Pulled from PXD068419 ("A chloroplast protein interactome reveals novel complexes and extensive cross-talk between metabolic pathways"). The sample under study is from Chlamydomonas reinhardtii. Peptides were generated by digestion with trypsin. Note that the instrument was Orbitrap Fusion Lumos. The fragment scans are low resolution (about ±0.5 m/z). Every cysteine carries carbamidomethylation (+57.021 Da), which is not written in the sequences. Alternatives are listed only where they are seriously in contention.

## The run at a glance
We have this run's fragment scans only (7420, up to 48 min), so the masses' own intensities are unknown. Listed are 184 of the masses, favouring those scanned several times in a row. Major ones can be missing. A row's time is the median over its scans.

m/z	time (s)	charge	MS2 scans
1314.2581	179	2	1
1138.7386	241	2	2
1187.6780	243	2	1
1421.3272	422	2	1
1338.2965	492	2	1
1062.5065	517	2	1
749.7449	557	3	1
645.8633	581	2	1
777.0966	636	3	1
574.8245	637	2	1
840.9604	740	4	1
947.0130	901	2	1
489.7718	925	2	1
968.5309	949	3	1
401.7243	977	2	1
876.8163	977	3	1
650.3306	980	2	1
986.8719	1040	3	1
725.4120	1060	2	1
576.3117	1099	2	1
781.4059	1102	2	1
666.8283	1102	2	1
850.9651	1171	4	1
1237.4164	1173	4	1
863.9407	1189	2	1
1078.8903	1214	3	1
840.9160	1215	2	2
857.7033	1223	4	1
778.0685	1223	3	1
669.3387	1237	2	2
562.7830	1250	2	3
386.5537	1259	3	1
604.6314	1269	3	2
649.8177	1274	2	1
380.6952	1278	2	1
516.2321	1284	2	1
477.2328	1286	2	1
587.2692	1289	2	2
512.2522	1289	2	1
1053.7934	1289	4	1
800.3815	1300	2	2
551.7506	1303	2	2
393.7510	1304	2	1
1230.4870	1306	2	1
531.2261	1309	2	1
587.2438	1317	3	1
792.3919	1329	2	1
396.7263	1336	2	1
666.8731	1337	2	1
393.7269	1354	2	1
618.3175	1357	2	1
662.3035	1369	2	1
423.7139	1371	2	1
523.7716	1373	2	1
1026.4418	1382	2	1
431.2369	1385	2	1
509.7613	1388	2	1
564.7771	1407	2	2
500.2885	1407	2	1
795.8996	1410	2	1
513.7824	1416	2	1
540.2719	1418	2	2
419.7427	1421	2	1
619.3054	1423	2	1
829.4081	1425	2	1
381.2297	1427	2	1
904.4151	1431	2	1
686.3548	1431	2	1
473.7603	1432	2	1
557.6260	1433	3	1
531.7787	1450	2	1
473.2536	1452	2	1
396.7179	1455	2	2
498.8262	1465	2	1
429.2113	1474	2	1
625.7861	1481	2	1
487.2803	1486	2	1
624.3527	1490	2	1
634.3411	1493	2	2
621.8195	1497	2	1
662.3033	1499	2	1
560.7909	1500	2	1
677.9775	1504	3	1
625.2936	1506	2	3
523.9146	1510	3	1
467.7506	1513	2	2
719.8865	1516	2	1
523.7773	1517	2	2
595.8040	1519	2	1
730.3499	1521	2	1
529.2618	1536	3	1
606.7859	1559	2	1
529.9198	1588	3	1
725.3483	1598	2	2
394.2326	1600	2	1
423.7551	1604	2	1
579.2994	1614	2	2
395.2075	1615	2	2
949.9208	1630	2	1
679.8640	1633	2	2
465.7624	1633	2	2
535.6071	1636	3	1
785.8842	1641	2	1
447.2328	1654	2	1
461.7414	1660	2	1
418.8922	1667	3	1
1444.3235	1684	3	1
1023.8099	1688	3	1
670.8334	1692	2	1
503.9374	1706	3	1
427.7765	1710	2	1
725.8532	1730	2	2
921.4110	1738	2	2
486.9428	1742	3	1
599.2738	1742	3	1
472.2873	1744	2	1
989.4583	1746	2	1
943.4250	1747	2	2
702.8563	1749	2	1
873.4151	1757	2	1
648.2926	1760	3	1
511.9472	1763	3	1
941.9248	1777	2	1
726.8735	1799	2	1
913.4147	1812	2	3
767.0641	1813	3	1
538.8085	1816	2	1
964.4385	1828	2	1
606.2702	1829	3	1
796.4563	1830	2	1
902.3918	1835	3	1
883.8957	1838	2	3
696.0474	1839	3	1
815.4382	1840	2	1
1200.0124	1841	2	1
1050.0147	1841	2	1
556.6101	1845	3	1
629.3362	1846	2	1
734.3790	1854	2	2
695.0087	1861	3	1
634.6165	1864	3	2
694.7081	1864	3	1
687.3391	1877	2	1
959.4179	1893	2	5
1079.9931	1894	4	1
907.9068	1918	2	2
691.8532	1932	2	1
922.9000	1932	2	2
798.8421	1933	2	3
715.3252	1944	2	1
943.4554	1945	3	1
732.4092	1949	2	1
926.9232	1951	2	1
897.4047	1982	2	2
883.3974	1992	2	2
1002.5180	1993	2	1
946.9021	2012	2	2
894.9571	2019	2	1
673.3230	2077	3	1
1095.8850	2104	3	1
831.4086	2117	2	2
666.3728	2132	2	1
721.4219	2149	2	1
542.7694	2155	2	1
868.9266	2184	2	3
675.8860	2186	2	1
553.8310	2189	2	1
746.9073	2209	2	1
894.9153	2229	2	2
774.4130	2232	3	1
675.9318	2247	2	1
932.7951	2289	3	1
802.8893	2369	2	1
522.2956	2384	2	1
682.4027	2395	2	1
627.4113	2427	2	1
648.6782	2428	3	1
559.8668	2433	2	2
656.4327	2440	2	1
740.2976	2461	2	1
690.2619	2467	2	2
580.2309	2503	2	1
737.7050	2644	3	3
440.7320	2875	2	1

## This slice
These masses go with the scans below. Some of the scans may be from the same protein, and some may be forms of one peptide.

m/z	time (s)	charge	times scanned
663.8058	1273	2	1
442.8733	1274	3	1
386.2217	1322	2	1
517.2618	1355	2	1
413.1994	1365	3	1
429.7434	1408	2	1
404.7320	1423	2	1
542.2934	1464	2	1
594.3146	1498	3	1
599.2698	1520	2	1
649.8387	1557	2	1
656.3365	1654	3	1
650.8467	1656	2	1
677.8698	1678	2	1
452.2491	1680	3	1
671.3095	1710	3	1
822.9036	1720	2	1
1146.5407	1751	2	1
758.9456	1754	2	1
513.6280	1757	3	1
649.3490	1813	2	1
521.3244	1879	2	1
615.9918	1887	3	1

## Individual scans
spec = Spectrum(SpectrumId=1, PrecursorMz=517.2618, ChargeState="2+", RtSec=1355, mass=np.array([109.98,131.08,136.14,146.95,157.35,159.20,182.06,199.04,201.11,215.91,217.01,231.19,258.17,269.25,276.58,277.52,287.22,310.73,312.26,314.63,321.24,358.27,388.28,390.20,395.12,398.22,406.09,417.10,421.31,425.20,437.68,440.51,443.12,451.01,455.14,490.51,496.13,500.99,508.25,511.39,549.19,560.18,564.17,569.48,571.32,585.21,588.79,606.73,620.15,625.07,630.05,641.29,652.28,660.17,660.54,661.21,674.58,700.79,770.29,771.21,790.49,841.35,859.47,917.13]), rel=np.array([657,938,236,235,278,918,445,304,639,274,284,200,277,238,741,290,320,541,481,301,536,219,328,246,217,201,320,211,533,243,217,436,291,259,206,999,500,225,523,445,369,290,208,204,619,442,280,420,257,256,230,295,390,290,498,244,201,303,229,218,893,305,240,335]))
ID: unassigned

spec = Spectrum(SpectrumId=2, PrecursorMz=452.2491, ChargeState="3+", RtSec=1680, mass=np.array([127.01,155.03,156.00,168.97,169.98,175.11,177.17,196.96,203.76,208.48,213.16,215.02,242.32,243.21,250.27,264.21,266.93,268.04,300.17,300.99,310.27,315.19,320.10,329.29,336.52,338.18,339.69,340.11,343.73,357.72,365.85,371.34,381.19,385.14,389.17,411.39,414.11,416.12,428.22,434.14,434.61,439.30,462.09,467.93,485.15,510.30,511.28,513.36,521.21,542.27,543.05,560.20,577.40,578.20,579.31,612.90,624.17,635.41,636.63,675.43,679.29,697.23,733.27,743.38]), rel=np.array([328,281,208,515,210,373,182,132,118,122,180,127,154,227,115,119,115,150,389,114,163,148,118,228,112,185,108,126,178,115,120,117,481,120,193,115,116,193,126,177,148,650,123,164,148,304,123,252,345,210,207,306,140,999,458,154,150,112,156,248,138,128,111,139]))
ID: APVLEIGPGSSTAR, 99%
Source protein: Lipoxygenase (CHLRE_12g512300v5, A0A2K3D2I6)
Peaks accounted for: 168.97: b2+ | 175.11: y1+ | 268.04: b3+ | 338.18: y7++ | 381.19: b4+ | 389.17: b8++ | 434.14: y4+ | 510.30: b5+ | 511.28: b5+ isotope | 521.21: y5+ | 560.20: y6-H2O+ | 578.20: y6+ | 579.31: y6+ isotope

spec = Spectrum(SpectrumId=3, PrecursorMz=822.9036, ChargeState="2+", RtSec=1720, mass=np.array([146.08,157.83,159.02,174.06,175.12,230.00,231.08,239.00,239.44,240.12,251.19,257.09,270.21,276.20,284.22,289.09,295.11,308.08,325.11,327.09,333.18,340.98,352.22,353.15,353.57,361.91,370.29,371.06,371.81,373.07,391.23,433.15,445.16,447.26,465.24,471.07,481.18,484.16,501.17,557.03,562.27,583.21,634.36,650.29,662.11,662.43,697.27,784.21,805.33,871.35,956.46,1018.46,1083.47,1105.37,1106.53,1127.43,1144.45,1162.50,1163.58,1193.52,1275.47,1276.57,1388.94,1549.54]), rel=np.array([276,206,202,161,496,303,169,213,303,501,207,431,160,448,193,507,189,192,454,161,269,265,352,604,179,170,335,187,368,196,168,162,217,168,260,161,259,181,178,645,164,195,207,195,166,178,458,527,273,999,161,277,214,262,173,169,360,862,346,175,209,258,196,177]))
ID: QQLLGSFSSGGSYGTR, 99%
Source protein: Chitinase (CHLRE_10g458350v5, A0A2K3DBP7)
Peaks accounted for: 175.12: y1+ | 240.12: b2-NH3+ | 257.09: b2+ | 276.20: y2+ | 333.18: y3+ | 352.22: b3-H2O+ | 353.15: b3-NH3+ | 370.29: b3+ | 465.24: b4-H2O+ | 583.21: y5+ | 697.27: y7+ | 784.21: y8+ | 871.35: y9+ | 1018.46: y10+ | 1105.37: y11+ | 1106.53: y11+ isotope | 1162.50: y12+ | 1163.58: y12+ isotope | 1275.47: y13+

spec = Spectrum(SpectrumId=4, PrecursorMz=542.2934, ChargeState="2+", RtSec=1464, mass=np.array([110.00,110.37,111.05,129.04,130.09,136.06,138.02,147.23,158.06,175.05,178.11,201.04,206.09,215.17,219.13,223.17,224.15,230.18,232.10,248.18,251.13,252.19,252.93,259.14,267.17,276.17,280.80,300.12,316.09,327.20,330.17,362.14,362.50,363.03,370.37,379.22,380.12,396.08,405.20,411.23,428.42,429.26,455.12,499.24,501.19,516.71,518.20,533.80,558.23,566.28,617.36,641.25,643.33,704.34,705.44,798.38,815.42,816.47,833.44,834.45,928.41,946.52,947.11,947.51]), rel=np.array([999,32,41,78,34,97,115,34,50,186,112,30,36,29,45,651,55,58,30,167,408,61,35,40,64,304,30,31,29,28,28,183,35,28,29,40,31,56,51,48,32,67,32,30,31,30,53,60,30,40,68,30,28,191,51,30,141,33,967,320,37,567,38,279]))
ID: HLESVIETR, 99%
Source protein: Lipoxygenase (CHLRE_12g512300v5, A0A2K3D2I6)
Peaks accounted for: 158.06: y1-NH3+ | 175.05: y1+ | 223.17: a2+ | 251.13: b2+ | 259.14: y2-NH3+ | 276.17: y2+ | 362.14: b3-H2O+ | 405.20: y3+ | 518.20: y4+ | 566.28: b5+ | 617.36: y5+ | 704.34: y6+ | 705.44: y6+ isotope | 815.42: y7-H2O+ | 833.44: y7+ | 834.45: y7+ isotope | 928.41: y8-H2O+ | 946.52: y8+

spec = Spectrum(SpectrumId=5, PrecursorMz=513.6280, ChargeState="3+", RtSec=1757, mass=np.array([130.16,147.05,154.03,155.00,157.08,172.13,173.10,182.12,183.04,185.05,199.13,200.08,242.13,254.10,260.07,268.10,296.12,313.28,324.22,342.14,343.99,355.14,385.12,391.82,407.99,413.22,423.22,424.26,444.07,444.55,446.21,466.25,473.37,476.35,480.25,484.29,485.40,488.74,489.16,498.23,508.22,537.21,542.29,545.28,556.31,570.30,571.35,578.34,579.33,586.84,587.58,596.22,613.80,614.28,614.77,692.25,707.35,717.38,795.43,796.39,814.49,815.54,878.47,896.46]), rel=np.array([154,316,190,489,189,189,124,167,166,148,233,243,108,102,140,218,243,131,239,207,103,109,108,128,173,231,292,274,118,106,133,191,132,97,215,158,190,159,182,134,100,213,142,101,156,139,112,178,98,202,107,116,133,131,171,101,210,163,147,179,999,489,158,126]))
ID: QALAGFHPTAITALK, 98%
Source protein: Lipoxygenase (CHLRE_12g512300v5, A0A2K3D2I6)
Peaks accounted for: 147.05: y1+ | 172.13: a2+ | 182.12: b2-H2O+ | 200.08: b2+ | 242.13: y2-H2O+ | 260.07: y2+ | 296.12: b3-NH3+ | 313.28: b3+ or y3-H2O+ | 407.99: y8++ | 423.22: b5-H2O+ | 476.35: y9++ | 545.28: y5+ | 578.34: y11++ | 613.80: y12++ | 717.38: y7+ | 814.49: y8+ | 815.54: y8+ isotope

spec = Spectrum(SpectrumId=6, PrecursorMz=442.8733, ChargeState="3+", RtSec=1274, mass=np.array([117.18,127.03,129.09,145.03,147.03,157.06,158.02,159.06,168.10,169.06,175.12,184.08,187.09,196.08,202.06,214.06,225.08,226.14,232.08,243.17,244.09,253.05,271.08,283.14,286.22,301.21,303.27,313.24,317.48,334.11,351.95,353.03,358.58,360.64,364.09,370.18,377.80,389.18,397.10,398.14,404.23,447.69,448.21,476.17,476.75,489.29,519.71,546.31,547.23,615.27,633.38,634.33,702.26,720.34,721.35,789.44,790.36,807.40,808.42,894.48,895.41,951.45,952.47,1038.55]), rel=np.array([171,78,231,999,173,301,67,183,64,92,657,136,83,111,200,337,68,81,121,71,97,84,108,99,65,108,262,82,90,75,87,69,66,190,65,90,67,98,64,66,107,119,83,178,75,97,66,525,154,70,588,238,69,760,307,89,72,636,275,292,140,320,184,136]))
ID: SGGSSGSSSSGWKR, 99%
Source protein: Lipoxygenase (CHLRE_12g512300v5, A0A2K3D2I6)
Peaks accounted for: 127.03: b2-H2O+ | 145.03: b2+ | 157.06: y1-H2O+ | 159.06: W immonium | 175.12: y1+ | 184.08: b3-H2O+ | 202.06: b3+ | 271.08: b4-H2O+ | 286.22: y2-NH3+ | 303.27: y2+ | 404.23: y7++ | 447.69: y8++ | 476.17: y9++ | 489.29: y3+ | 519.71: y10++ | 546.31: y4+ | 547.23: y4+ isotope | 615.27: y5-H2O+ | 633.38: y5+ | 634.33: y5+ isotope | 720.34: y6+ | 721.35: y6+ isotope | 789.44: y7-H2O+ | 807.40: y7+ | 808.42: y7+ isotope | 894.48: y8+ | 895.41: y8+ isotope | 951.45: y9+ | 952.47: y9+ isotope | 1038.55: y10+

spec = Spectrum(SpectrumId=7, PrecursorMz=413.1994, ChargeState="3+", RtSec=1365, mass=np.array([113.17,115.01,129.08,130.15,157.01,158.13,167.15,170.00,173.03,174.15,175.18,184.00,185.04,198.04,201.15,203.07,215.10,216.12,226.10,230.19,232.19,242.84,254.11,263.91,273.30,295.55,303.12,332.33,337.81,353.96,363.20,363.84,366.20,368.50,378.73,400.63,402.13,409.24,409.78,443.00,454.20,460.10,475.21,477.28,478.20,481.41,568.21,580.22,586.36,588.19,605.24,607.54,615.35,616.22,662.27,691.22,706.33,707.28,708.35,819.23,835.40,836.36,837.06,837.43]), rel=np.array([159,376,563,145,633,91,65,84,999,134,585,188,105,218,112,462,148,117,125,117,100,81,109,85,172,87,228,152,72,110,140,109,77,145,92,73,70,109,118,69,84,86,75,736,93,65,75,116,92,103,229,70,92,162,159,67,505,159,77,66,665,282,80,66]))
ID: SDSIETKNMGR, 99%
Source protein: ATP synthase subunit beta, chloroplastic (atpB, P06541)
Peaks accounted for: 175.18: y1+ | 203.07: b2+ | 215.10: y2-NH3+ | 232.19: y2+ | 303.12: y5++ | 353.96: y6++ | 363.20: y3+ | 475.21: y8++ | 477.28: y4+ | 478.20: y4+ isotope | 605.24: y5+ | 706.33: y6+ | 707.28: y6+ isotope | 835.40: y7+ | 836.36: y7+ isotope

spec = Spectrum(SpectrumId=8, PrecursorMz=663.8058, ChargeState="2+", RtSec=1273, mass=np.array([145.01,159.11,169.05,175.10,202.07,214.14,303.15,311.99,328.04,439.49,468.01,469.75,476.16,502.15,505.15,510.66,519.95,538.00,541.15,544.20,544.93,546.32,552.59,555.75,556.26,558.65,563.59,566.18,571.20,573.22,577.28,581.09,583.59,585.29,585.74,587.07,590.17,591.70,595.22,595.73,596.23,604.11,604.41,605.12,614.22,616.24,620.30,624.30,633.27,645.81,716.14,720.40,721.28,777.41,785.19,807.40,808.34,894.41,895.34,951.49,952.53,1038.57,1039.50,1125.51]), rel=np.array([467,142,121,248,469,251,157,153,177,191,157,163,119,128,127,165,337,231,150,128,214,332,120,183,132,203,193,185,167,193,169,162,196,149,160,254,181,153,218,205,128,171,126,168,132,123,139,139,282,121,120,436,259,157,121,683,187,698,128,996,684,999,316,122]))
The same neutral mass as scan 6, in a different charge state and at about the same time. The peaks in common include that scan's y4+, y5+, y6+, y7+, y8+, y9+, y10+ and y10++.
ID: SGGSSGSSSSGWKR, 99%
Source protein: Lipoxygenase (CHLRE_12g512300v5, A0A2K3D2I6)
Peaks accounted for: 145.01: b2+ | 159.11: W immonium | 175.10: y1+ | 202.07: b3+ | 303.15: y2+ | 502.15: b7-H2O+ | 519.95: y10++ | 546.32: y4+ | 620.30: y13++ | 633.27: y5+ | 720.40: y6+ | 721.28: y6+ isotope | 807.40: y7+ | 808.34: y7+ isotope | 894.41: y8+ | 895.34: y8+ isotope | 951.49: y9+ | 952.53: y9+ isotope | 1038.57: y10+ | 1039.50: y10+ isotope | 1125.51: y11+

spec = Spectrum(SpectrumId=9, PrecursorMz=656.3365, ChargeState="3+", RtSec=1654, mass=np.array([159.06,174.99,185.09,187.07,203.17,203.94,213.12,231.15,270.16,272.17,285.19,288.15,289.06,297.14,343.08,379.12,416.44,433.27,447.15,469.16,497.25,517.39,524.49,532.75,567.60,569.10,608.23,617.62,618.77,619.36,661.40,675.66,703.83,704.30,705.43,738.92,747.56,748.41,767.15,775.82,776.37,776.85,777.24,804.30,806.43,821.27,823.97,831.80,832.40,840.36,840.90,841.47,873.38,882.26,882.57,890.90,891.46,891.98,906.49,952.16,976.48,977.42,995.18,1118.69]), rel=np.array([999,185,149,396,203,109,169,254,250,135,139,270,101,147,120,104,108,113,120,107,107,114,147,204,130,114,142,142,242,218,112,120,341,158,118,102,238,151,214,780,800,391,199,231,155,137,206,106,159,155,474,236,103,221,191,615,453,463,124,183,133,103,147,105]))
ID: SVTEGSGLTAAATAAAGGYRR, 99%
Source protein: Chitinase (CHLRE_10g458350v5, A0A2K3DBP7)
Peaks accounted for: 159.06: a2+ | 174.99: y1+ | 187.07: b2+ | 270.16: b3-H2O+ | 288.15: b3+ | 497.25: y10++ | 532.75: y11++ | 608.23: y5+ | 618.77: y13++ | 661.40: y6-H2O+ | 675.66: y14++ | 703.83: y15++ | 747.56: y16++ | 776.37: y17++ | 821.27: y8+ | 832.40: b9+ | 840.90: y18++ | 890.90: y19++

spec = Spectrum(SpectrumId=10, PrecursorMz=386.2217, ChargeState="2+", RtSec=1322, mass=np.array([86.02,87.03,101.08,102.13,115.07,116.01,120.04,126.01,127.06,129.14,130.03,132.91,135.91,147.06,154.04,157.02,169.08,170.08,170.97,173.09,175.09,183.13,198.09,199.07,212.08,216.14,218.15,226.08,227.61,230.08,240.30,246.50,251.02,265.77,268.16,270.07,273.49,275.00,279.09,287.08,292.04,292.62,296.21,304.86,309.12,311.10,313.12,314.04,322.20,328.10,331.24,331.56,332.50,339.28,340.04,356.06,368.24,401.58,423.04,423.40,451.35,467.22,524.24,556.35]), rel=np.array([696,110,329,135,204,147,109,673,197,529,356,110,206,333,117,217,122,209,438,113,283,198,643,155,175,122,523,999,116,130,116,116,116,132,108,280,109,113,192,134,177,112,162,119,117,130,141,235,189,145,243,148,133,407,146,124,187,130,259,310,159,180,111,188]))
ID: QSPQLAK, 98%
Source protein: mannose-1-phosphate guanylyltransferase (CHLRE_16g672800v5, A8J3F9)
Peaks accounted for: 86.02: L/I immonium | 101.08: a1+ | 129.14: y1-H2O+ | 147.06: y1+ | 198.09: b2-H2O+ | 216.14: b2+ | 218.15: y2+ | 296.21: b3-NH3+ | 313.12: b3+ | 331.24: y3+ | 556.35: y5+

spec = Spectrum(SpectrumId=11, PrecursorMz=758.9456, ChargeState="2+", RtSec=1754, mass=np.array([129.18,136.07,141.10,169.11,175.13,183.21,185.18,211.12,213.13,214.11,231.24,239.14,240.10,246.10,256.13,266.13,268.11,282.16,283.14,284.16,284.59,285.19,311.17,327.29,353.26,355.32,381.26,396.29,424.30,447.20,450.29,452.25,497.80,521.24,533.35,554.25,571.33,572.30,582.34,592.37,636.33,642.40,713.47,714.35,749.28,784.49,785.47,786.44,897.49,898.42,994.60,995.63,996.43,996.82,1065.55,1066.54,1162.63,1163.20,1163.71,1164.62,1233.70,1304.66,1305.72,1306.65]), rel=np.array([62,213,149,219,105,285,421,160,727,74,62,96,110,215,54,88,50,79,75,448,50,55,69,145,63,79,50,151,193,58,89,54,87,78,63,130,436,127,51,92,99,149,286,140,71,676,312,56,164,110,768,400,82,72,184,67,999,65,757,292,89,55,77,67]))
ID: VLAAPAPIAAAPVEAR, 99%
Source protein: Chitinase (CHLRE_10g458350v5, A0A2K3DBP7)
Peaks accounted for: 175.13: y1+ | 185.18: a2+ | 213.13: b2+ | 246.10: y2+ | 256.13: a3+ | 266.13: b3-H2O+ | 284.16: b3+ | 327.29: a4+ | 355.32: b4+ | 424.30: a5+ | 452.25: b5+ | 497.80: y10++ | 533.35: y11++ | 554.25: y5-NH3+ | 571.33: y5+ | 572.30: y5+ isotope | 592.37: a7+ | 642.40: y6+ | 713.47: y7+ | 714.35: y7+ isotope | 784.49: y8+ | 785.47: y8+ isotope | 897.49: y9+ | 898.42: y9+ isotope | 994.60: y10+ | 995.63: y10+ isotope | 1065.55: y11+ | 1066.54: y11+ isotope | 1162.63: y12+ | 1233.70: y13+ | 1304.66: y14+

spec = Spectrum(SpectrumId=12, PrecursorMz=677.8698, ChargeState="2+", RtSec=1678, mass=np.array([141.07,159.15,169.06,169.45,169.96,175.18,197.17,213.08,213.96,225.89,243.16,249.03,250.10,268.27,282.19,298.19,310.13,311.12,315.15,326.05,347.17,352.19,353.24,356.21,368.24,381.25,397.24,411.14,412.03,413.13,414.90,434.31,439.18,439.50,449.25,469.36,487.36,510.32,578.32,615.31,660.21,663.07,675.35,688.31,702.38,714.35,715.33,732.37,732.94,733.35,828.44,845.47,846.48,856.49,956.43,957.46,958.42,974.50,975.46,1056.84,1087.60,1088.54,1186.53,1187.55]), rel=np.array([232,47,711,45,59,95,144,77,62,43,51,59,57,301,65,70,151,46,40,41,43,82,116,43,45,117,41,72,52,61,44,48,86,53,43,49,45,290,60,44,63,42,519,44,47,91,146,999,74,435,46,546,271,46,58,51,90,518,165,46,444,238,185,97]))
Same neutral mass as scan 2, at another charge and at about the same time. Shared peaks include scan 2's b2+, b3+, b4+, b5+, y1+, y4+ and y6+.
ID: APVLEIGPGSSTAR, 99%
Source protein: Lipoxygenase (CHLRE_12g512300v5, A0A2K3D2I6)
Peaks accounted for: 141.07: a2+ | 169.06: b2+ | 175.18: y1+ | 268.27: b3+ | 347.17: y3+ | 353.24: a4+ | 381.25: b4+ | 434.31: y4+ | 510.32: b5+ | 578.32: y6+ | 675.35: y7+ | 714.35: y8-H2O+ | 715.33: y8-NH3+ | 732.37: y8+ | 828.44: y9-NH3+ | 845.47: y9+ | 846.48: y9+ isotope | 956.43: y10-H2O+ | 974.50: y10+ | 975.46: y10+ isotope | 1087.60: y11+ | 1088.54: y11+ isotope | 1186.53: y12+ | 1187.55: y12+ isotope

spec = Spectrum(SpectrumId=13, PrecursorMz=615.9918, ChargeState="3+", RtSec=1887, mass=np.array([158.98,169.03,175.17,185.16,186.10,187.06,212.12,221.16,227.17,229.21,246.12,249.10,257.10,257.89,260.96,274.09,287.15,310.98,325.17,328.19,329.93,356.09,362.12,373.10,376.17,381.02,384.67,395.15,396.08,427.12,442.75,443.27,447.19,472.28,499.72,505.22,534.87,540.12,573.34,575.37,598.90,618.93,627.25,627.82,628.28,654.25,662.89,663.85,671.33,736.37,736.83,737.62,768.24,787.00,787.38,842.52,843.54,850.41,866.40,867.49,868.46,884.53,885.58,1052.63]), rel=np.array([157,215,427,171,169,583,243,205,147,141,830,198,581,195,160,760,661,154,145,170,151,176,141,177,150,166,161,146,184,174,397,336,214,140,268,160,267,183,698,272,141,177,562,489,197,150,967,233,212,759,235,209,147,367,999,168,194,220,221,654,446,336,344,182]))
ID: SWTFAGQALPVDLRER, 99%
Source protein: Lipoxygenase (CHLRE_12g512300v5, A0A2K3D2I6)
Peaks accounted for: 158.98: W immonium | 175.17: y1+ | 246.12: a2+ | 274.09: b2+ | 287.15: y4++ or y2-NH3+ | 534.87: y9++ | 573.34: y4+ | 598.90: y10++ | 627.25: y11++ | 662.89: y12++ | 671.33: y5-NH3+ | 736.37: y13++ | 787.00: y14++ | 787.38: y6+ | 867.49: y7-NH3+ | 868.46: y7-NH3+ isotope | 884.53: y7+

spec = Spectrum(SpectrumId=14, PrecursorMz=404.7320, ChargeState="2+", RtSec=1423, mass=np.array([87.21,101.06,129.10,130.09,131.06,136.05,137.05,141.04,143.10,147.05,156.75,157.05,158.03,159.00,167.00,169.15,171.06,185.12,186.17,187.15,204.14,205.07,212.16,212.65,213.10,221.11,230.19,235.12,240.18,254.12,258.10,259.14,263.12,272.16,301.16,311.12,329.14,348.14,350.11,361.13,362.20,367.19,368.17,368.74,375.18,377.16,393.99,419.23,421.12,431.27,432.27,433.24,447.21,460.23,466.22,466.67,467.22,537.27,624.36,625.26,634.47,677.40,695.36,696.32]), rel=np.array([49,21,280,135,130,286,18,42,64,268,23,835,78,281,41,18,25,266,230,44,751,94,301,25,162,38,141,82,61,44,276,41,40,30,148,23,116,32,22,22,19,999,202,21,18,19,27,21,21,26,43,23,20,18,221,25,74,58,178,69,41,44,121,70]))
ID: LASAVYGK, 99%
Source protein: Lipoxygenase (CHLRE_12g512300v5, A0A2K3D2I6)
Peaks accounted for: 129.10: y1-H2O+ | 136.05: Y immonium | 147.05: y1+ | 157.05: a2+ | 185.12: b2+ | 204.14: y2+ | 254.12: b3-H2O+ | 272.16: b3+ | 348.14: y7++ | 367.19: y3+ | 368.17: y3+ isotope | 466.22: y4+ | 537.27: y5+ | 624.36: y6+ | 625.26: y6+ isotope | 677.40: y7-H2O+ | 695.36: y7+ | 696.32: y7+ isotope

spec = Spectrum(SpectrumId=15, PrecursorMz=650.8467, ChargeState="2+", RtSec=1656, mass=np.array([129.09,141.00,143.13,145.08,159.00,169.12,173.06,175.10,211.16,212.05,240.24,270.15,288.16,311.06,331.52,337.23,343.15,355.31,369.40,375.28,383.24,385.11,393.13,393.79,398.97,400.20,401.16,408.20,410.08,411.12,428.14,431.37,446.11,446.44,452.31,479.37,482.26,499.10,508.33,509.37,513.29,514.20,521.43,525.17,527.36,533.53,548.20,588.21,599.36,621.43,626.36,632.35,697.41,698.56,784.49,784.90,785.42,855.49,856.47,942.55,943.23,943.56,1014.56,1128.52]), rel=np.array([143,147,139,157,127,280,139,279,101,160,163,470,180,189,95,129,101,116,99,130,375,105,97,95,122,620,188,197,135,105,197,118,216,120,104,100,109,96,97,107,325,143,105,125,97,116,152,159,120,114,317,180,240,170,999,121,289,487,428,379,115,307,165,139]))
ID: ATDASASALLPGAR, 99%
Source protein: Chitinase (CHLRE_10g458350v5, A0A2K3DBP7)
Peaks accounted for: 145.08: a2+ | 173.06: b2+ | 175.10: y1+ | 270.15: b3-H2O+ | 288.16: b3+ | 400.20: y4+ | 401.16: y4+ isotope | 428.14: b5-H2O+ | 446.11: b5+ | 499.10: b6-H2O+ | 513.29: y5+ | 514.20: y5+ isotope | 626.36: y6+ | 697.41: y7+ | 784.49: y8+ | 855.49: y9+ | 942.55: y10+ | 1128.52: y12+

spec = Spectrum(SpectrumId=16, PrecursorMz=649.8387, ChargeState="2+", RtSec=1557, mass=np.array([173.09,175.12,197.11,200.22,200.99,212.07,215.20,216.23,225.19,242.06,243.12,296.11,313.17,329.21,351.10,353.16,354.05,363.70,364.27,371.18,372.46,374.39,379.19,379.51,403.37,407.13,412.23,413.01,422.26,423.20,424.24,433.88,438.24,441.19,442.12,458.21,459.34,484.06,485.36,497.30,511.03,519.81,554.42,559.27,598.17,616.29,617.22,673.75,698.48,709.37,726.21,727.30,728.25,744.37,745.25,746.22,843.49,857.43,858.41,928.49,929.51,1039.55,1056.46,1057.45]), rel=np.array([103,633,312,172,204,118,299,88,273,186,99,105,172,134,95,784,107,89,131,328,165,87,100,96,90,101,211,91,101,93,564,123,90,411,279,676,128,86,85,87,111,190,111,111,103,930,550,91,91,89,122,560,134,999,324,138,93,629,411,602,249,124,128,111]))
ID: ELQALQGTPADR, 99%
Source protein: Lipoxygenase (CHLRE_12g512300v5, A0A2K3D2I6)
Peaks accounted for: 175.12: y1+ | 215.20: a2+ | 225.19: b2-H2O+ | 243.12: b2+ | 353.16: b3-H2O+ | 354.05: b3-H2O+ isotope | 371.18: b3+ | 424.24: b4-H2O+ | 441.19: y4-NH3+ | 458.21: y4+ | 459.34: y4+ isotope | 559.27: y5+ | 616.29: y6+ | 744.37: y7+ | 745.25: y7+ isotope | 857.43: y8+ | 858.41: y8+ isotope | 928.49: y9+ | 929.51: y9+ isotope | 1039.55: y10-NH3+ | 1056.46: y10+

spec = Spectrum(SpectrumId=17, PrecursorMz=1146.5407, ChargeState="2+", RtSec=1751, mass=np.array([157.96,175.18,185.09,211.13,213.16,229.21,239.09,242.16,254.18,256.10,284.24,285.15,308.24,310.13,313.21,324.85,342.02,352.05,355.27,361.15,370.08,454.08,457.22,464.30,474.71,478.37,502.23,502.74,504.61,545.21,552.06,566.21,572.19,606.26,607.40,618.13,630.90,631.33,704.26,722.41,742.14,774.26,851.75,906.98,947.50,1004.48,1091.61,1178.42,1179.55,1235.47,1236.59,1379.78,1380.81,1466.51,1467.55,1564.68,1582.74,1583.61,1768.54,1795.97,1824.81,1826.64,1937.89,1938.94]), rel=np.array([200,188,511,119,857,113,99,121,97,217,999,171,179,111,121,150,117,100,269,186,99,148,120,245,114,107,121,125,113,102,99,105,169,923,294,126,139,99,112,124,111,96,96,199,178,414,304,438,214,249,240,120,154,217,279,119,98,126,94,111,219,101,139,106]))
ID: VLAAIGGEDSGSGSSGPEDAAAFAR, 99%
Source protein: Chitinase (CHLRE_10g458350v5, A0A2K3DBP7)
Peaks accounted for: 175.18: y1+ | 185.09: a2+ | 213.16: b2+ | 229.21: y2-NH3+ | 256.10: a3+ | 284.24: b3+ | 355.27: b4+ | 464.30: y4+ | 606.26: y6+ | 607.40: y6+ isotope | 947.50: y9+ | 1004.48: y10+ | 1091.61: y11+ | 1178.42: y12+ | 1179.55: y12+ isotope | 1235.47: y13+ | 1236.59: y13+ isotope | 1379.78: y15+ | 1564.68: y17-NH3+ | 1824.81: y20+ | 1937.89: y21+ | 1938.94: y21+ isotope

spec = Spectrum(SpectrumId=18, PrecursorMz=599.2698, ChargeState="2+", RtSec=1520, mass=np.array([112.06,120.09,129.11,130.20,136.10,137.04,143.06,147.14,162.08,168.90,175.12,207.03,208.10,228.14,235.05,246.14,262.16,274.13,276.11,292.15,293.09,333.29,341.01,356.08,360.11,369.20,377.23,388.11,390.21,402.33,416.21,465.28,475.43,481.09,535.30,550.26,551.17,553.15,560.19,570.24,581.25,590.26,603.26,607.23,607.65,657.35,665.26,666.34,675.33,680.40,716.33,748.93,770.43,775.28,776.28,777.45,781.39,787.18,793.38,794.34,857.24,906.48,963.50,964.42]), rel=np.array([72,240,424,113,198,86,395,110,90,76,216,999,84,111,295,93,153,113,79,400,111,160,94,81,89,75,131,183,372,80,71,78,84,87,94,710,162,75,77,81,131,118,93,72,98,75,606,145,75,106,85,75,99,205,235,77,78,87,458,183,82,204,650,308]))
ID: SFGLQDCGSAR, 99%
Source protein: Chitinase (CHLRE_10g458350v5, A0A2K3DBP7)
Peaks accounted for: 120.09: F immonium | 175.12: y1+ | 207.03: a2+ | 228.14: y2-H2O+ | 235.05: b2+ | 246.14: y2+ | 274.13: b3-H2O+ | 276.11: y5++ | 292.15: b3+ | 333.29: y3+ or y6++ | 377.23: a4+ | 390.21: y4+ | 550.26: y5+ | 551.17: y5+ isotope | 590.26: prec-H2O++ | 665.26: y6+ | 666.34: y6+ isotope | 776.28: y7-NH3+ | 777.45: y7-NH3+ isotope | 793.38: y7+ | 794.34: y7+ isotope | 906.48: y8+ | 963.50: y9+ | 964.42: y9+ isotope

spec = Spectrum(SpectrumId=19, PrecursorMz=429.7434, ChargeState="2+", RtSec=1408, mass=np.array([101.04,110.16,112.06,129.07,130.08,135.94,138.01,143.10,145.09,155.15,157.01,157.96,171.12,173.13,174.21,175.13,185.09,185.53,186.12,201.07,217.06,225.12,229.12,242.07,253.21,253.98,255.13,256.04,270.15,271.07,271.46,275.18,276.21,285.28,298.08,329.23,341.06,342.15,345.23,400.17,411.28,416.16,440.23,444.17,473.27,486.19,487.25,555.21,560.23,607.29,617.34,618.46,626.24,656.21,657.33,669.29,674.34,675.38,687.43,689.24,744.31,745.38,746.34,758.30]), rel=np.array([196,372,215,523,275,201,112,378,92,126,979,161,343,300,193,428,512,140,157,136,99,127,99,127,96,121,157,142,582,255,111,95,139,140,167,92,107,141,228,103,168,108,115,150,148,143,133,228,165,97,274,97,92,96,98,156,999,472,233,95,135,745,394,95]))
ID: LAGGSGAGLR, 99%
Source protein: Chitinase (CHLRE_10g458350v5, A0A2K3DBP7)
Peaks accounted for: 157.01: a2+ or y1-H2O+ | 175.13: y1+ | 185.09: b2+ | 242.07: b3+ | 270.15: y2-H2O+ | 345.23: y3+ | 416.16: y4+ | 473.27: y5+ | 560.23: y6+ | 617.34: y7+ | 618.46: y7+ isotope | 657.33: y8-NH3+ | 674.34: y8+ | 675.38: y8+ isotope | 745.38: y9+ | 746.34: y9+ isotope

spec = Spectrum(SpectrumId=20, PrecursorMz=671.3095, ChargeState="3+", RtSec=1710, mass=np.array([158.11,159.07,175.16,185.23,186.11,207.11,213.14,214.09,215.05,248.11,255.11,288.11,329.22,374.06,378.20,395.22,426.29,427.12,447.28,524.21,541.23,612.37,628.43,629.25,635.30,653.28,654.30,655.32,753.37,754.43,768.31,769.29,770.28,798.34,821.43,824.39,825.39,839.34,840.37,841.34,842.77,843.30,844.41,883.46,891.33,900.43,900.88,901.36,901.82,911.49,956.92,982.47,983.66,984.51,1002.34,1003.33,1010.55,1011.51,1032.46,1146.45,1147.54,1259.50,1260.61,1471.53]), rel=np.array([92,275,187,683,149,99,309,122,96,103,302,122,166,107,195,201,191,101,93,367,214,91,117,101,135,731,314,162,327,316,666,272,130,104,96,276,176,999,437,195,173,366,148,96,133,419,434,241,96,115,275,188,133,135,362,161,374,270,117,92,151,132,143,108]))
ID: VLDGRPDAWYADEEYGR, 99%
Source protein: Lipoxygenase (CHLRE_12g512300v5, A0A2K3D2I6)
Peaks accounted for: 158.11: y1-NH3+ | 159.07: W immonium | 175.16: y1+ | 185.23: a2+ | 213.14: b2+ | 378.20: y3-NH3+ | 395.22: y3+ | 524.21: y4+ | 541.23: b5+ | 635.30: y5-H2O+ | 653.28: y5+ | 654.30: y5+ isotope | 753.37: b7+ | 768.31: y6+ | 769.29: y6+ isotope | 824.39: b8+ | 825.39: b8+ isotope | 839.34: y7+ | 840.37: y7+ isotope | 843.30: y14++ | 891.33: b15++ or y15-H2O++ | 900.88: y15++ | 956.92: y16++ | 1002.34: y8+ | 1003.33: y8+ isotope | 1010.55: b9+ | 1011.51: b9+ isotope | 1259.50: y10+ | 1471.53: y12+

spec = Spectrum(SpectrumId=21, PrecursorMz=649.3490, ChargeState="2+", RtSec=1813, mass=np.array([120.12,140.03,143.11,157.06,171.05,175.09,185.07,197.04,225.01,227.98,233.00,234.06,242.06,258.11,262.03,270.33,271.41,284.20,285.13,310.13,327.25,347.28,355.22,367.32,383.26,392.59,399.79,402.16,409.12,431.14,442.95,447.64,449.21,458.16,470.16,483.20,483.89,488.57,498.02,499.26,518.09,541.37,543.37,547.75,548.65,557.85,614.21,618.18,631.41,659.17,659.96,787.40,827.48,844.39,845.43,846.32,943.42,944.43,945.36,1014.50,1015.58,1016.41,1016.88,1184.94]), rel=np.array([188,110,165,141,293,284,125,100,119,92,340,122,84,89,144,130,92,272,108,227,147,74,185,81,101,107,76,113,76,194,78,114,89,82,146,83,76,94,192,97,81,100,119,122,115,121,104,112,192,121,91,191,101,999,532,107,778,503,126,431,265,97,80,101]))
ID: LGLAVGQSYFSR, 99%
Source protein: Chitinase (CHLRE_10g458350v5, A0A2K3DBP7)
Peaks accounted for: 120.12: F immonium | 143.11: a2+ | 157.06: y1-H2O+ | 171.05: b2+ | 175.09: y1+ | 262.03: y2+ | 284.20: b3+ | 327.25: a4+ | 355.22: b4+ | 409.12: y3+ | 659.17: y5+ | 787.40: y6+ | 844.39: y7+ | 845.43: y7+ isotope | 943.42: y8+ | 944.43: y8+ isotope | 1014.50: y9+ | 1015.58: y9+ isotope

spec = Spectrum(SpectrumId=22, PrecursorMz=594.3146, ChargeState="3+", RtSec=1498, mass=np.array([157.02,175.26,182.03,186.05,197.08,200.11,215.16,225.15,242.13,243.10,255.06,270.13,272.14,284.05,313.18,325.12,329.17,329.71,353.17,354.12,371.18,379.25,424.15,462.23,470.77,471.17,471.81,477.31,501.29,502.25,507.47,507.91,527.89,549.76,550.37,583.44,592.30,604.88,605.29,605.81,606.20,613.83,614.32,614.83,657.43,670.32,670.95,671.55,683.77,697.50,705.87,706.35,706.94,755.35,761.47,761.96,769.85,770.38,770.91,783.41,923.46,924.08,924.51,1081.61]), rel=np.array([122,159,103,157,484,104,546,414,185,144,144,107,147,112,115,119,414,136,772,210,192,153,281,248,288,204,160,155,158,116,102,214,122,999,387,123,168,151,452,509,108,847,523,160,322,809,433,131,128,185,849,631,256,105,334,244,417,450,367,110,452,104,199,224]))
ID: ELQALQGTPADRTQPR, 99%
Source protein: Lipoxygenase (CHLRE_12g512300v5, A0A2K3D2I6)
Peaks accounted for: 157.02: y1-H2O+ | 175.26: y1+ | 215.16: a2+ | 225.15: b2-H2O+ | 255.06: y2-NH3+ | 272.14: y2+ | 329.17: y5++ | 353.17: b3-H2O+ | 354.12: b3-H2O+ isotope | 371.18: b3+ | 424.15: b4-H2O+ | 470.77: y8++ | 501.29: y4+ | 549.76: y10++ | 613.83: y11++ | 657.43: y5+ | 670.32: y12++ | 705.87: y13++ | 755.35: b14++ or y6-NH3+ | 770.38: y14++

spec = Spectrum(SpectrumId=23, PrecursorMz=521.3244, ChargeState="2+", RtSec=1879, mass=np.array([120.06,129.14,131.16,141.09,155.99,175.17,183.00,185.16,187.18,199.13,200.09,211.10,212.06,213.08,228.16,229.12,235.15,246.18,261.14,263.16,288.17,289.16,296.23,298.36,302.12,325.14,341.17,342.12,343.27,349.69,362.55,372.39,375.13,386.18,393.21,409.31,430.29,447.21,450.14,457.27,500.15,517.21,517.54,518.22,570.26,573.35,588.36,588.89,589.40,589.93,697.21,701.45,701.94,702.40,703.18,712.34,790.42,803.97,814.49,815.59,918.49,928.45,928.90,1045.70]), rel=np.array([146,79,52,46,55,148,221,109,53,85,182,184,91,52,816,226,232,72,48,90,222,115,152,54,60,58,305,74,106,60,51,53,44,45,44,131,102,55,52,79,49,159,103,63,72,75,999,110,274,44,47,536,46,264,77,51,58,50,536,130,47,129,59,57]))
ID: LNLIASALAR, 99%
Source protein: Chitinase (CHLRE_10g458350v5, A0A2K3DBP7)
Peaks accounted for: 175.17: y1+ | 200.09: a2+ | 211.10: b2-NH3+ | 228.16: b2+ | 246.18: y2+ | 341.17: b3+ | 430.29: y4+ | 517.21: y5+ | 570.26: y6-H2O+ | 588.36: y6+ | 701.45: y7+ | 814.49: y8+ | 815.59: y8+ isotope | 928.45: y9+

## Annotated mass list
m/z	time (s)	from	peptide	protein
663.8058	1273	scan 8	SGGSSGSSSSGWKR	Lipoxygenase (A0A2K3D2I6)
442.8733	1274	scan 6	SGGSSGSSSSGWKR	Lipoxygenase (A0A2K3D2I6)
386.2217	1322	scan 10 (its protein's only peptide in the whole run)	QSPQLAK	mannose-1-phosphate guanylyltransferase (A8J3F9) (rests on one peptide)
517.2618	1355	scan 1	unlabelled	-
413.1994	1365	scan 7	SDSIETKNMGR	atpB
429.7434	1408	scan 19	LAGGSGAGLR	Chitinase (A0A2K3DBP7)
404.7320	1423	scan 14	LASAVYGK	Lipoxygenase (A0A2K3D2I6)
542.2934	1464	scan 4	HLESVIETR	Lipoxygenase (A0A2K3D2I6)
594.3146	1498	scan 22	ELQALQGTPADRTQPR	Lipoxygenase (A0A2K3D2I6)
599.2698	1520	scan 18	SFGLQDCGSAR	Chitinase (A0A2K3DBP7)
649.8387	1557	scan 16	ELQALQGTPADR	Lipoxygenase (A0A2K3D2I6)
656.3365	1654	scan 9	SVTEGSGLTAAATAAAGGYRR	Chitinase (A0A2K3DBP7)
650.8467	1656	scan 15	ATDASASALLPGAR	Chitinase (A0A2K3DBP7)
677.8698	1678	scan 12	APVLEIGPGSSTAR	Lipoxygenase (A0A2K3D2I6)
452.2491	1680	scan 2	APVLEIGPGSSTAR	Lipoxygenase (A0A2K3D2I6)
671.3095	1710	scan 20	VLDGRPDAWYADEEYGR	Lipoxygenase (A0A2K3D2I6)
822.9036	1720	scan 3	QQLLGSFSSGGSYGTR	Chitinase (A0A2K3DBP7)
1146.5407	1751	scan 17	VLAAIGGEDSGSGSSGPEDAAAFAR	Chitinase (A0A2K3DBP7)
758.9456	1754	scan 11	VLAAPAPIAAAPVEAR	Chitinase (A0A2K3DBP7)
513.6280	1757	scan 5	QALAGFHPTAITALK	Lipoxygenase (A0A2K3D2I6)
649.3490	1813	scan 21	LGLAVGQSYFSR	Chitinase (A0A2K3DBP7)
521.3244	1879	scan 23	LNLIASALAR	Chitinase (A0A2K3DBP7)
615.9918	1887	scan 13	SWTFAGQALPVDLRER	Lipoxygenase (A0A2K3D2I6)

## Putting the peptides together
- Scans 2, 4, 5, 6, 8, 12, 13, 14, 16, 20 and 22: 9 peptides of Lipoxygenase (CHLRE_12g512300v5, A0A2K3D2I6). These scans cover residues 131-158, 242-257, 553-584, 811-834 and 1043-1051 of its 1095 residues.
- Scans 3, 9, 11, 15, 17, 18, 19, 21 and 23: 9 peptides of Chitinase (CHLRE_10g458350v5, A0A2K3DBP7). These scans cover residues 869-884, 992-1016, 1165-1174, 1447-1456, 1483-1503, 1558-1573, 3294-3305, 3488-3501 and 5994-6004 of its 9051 residues.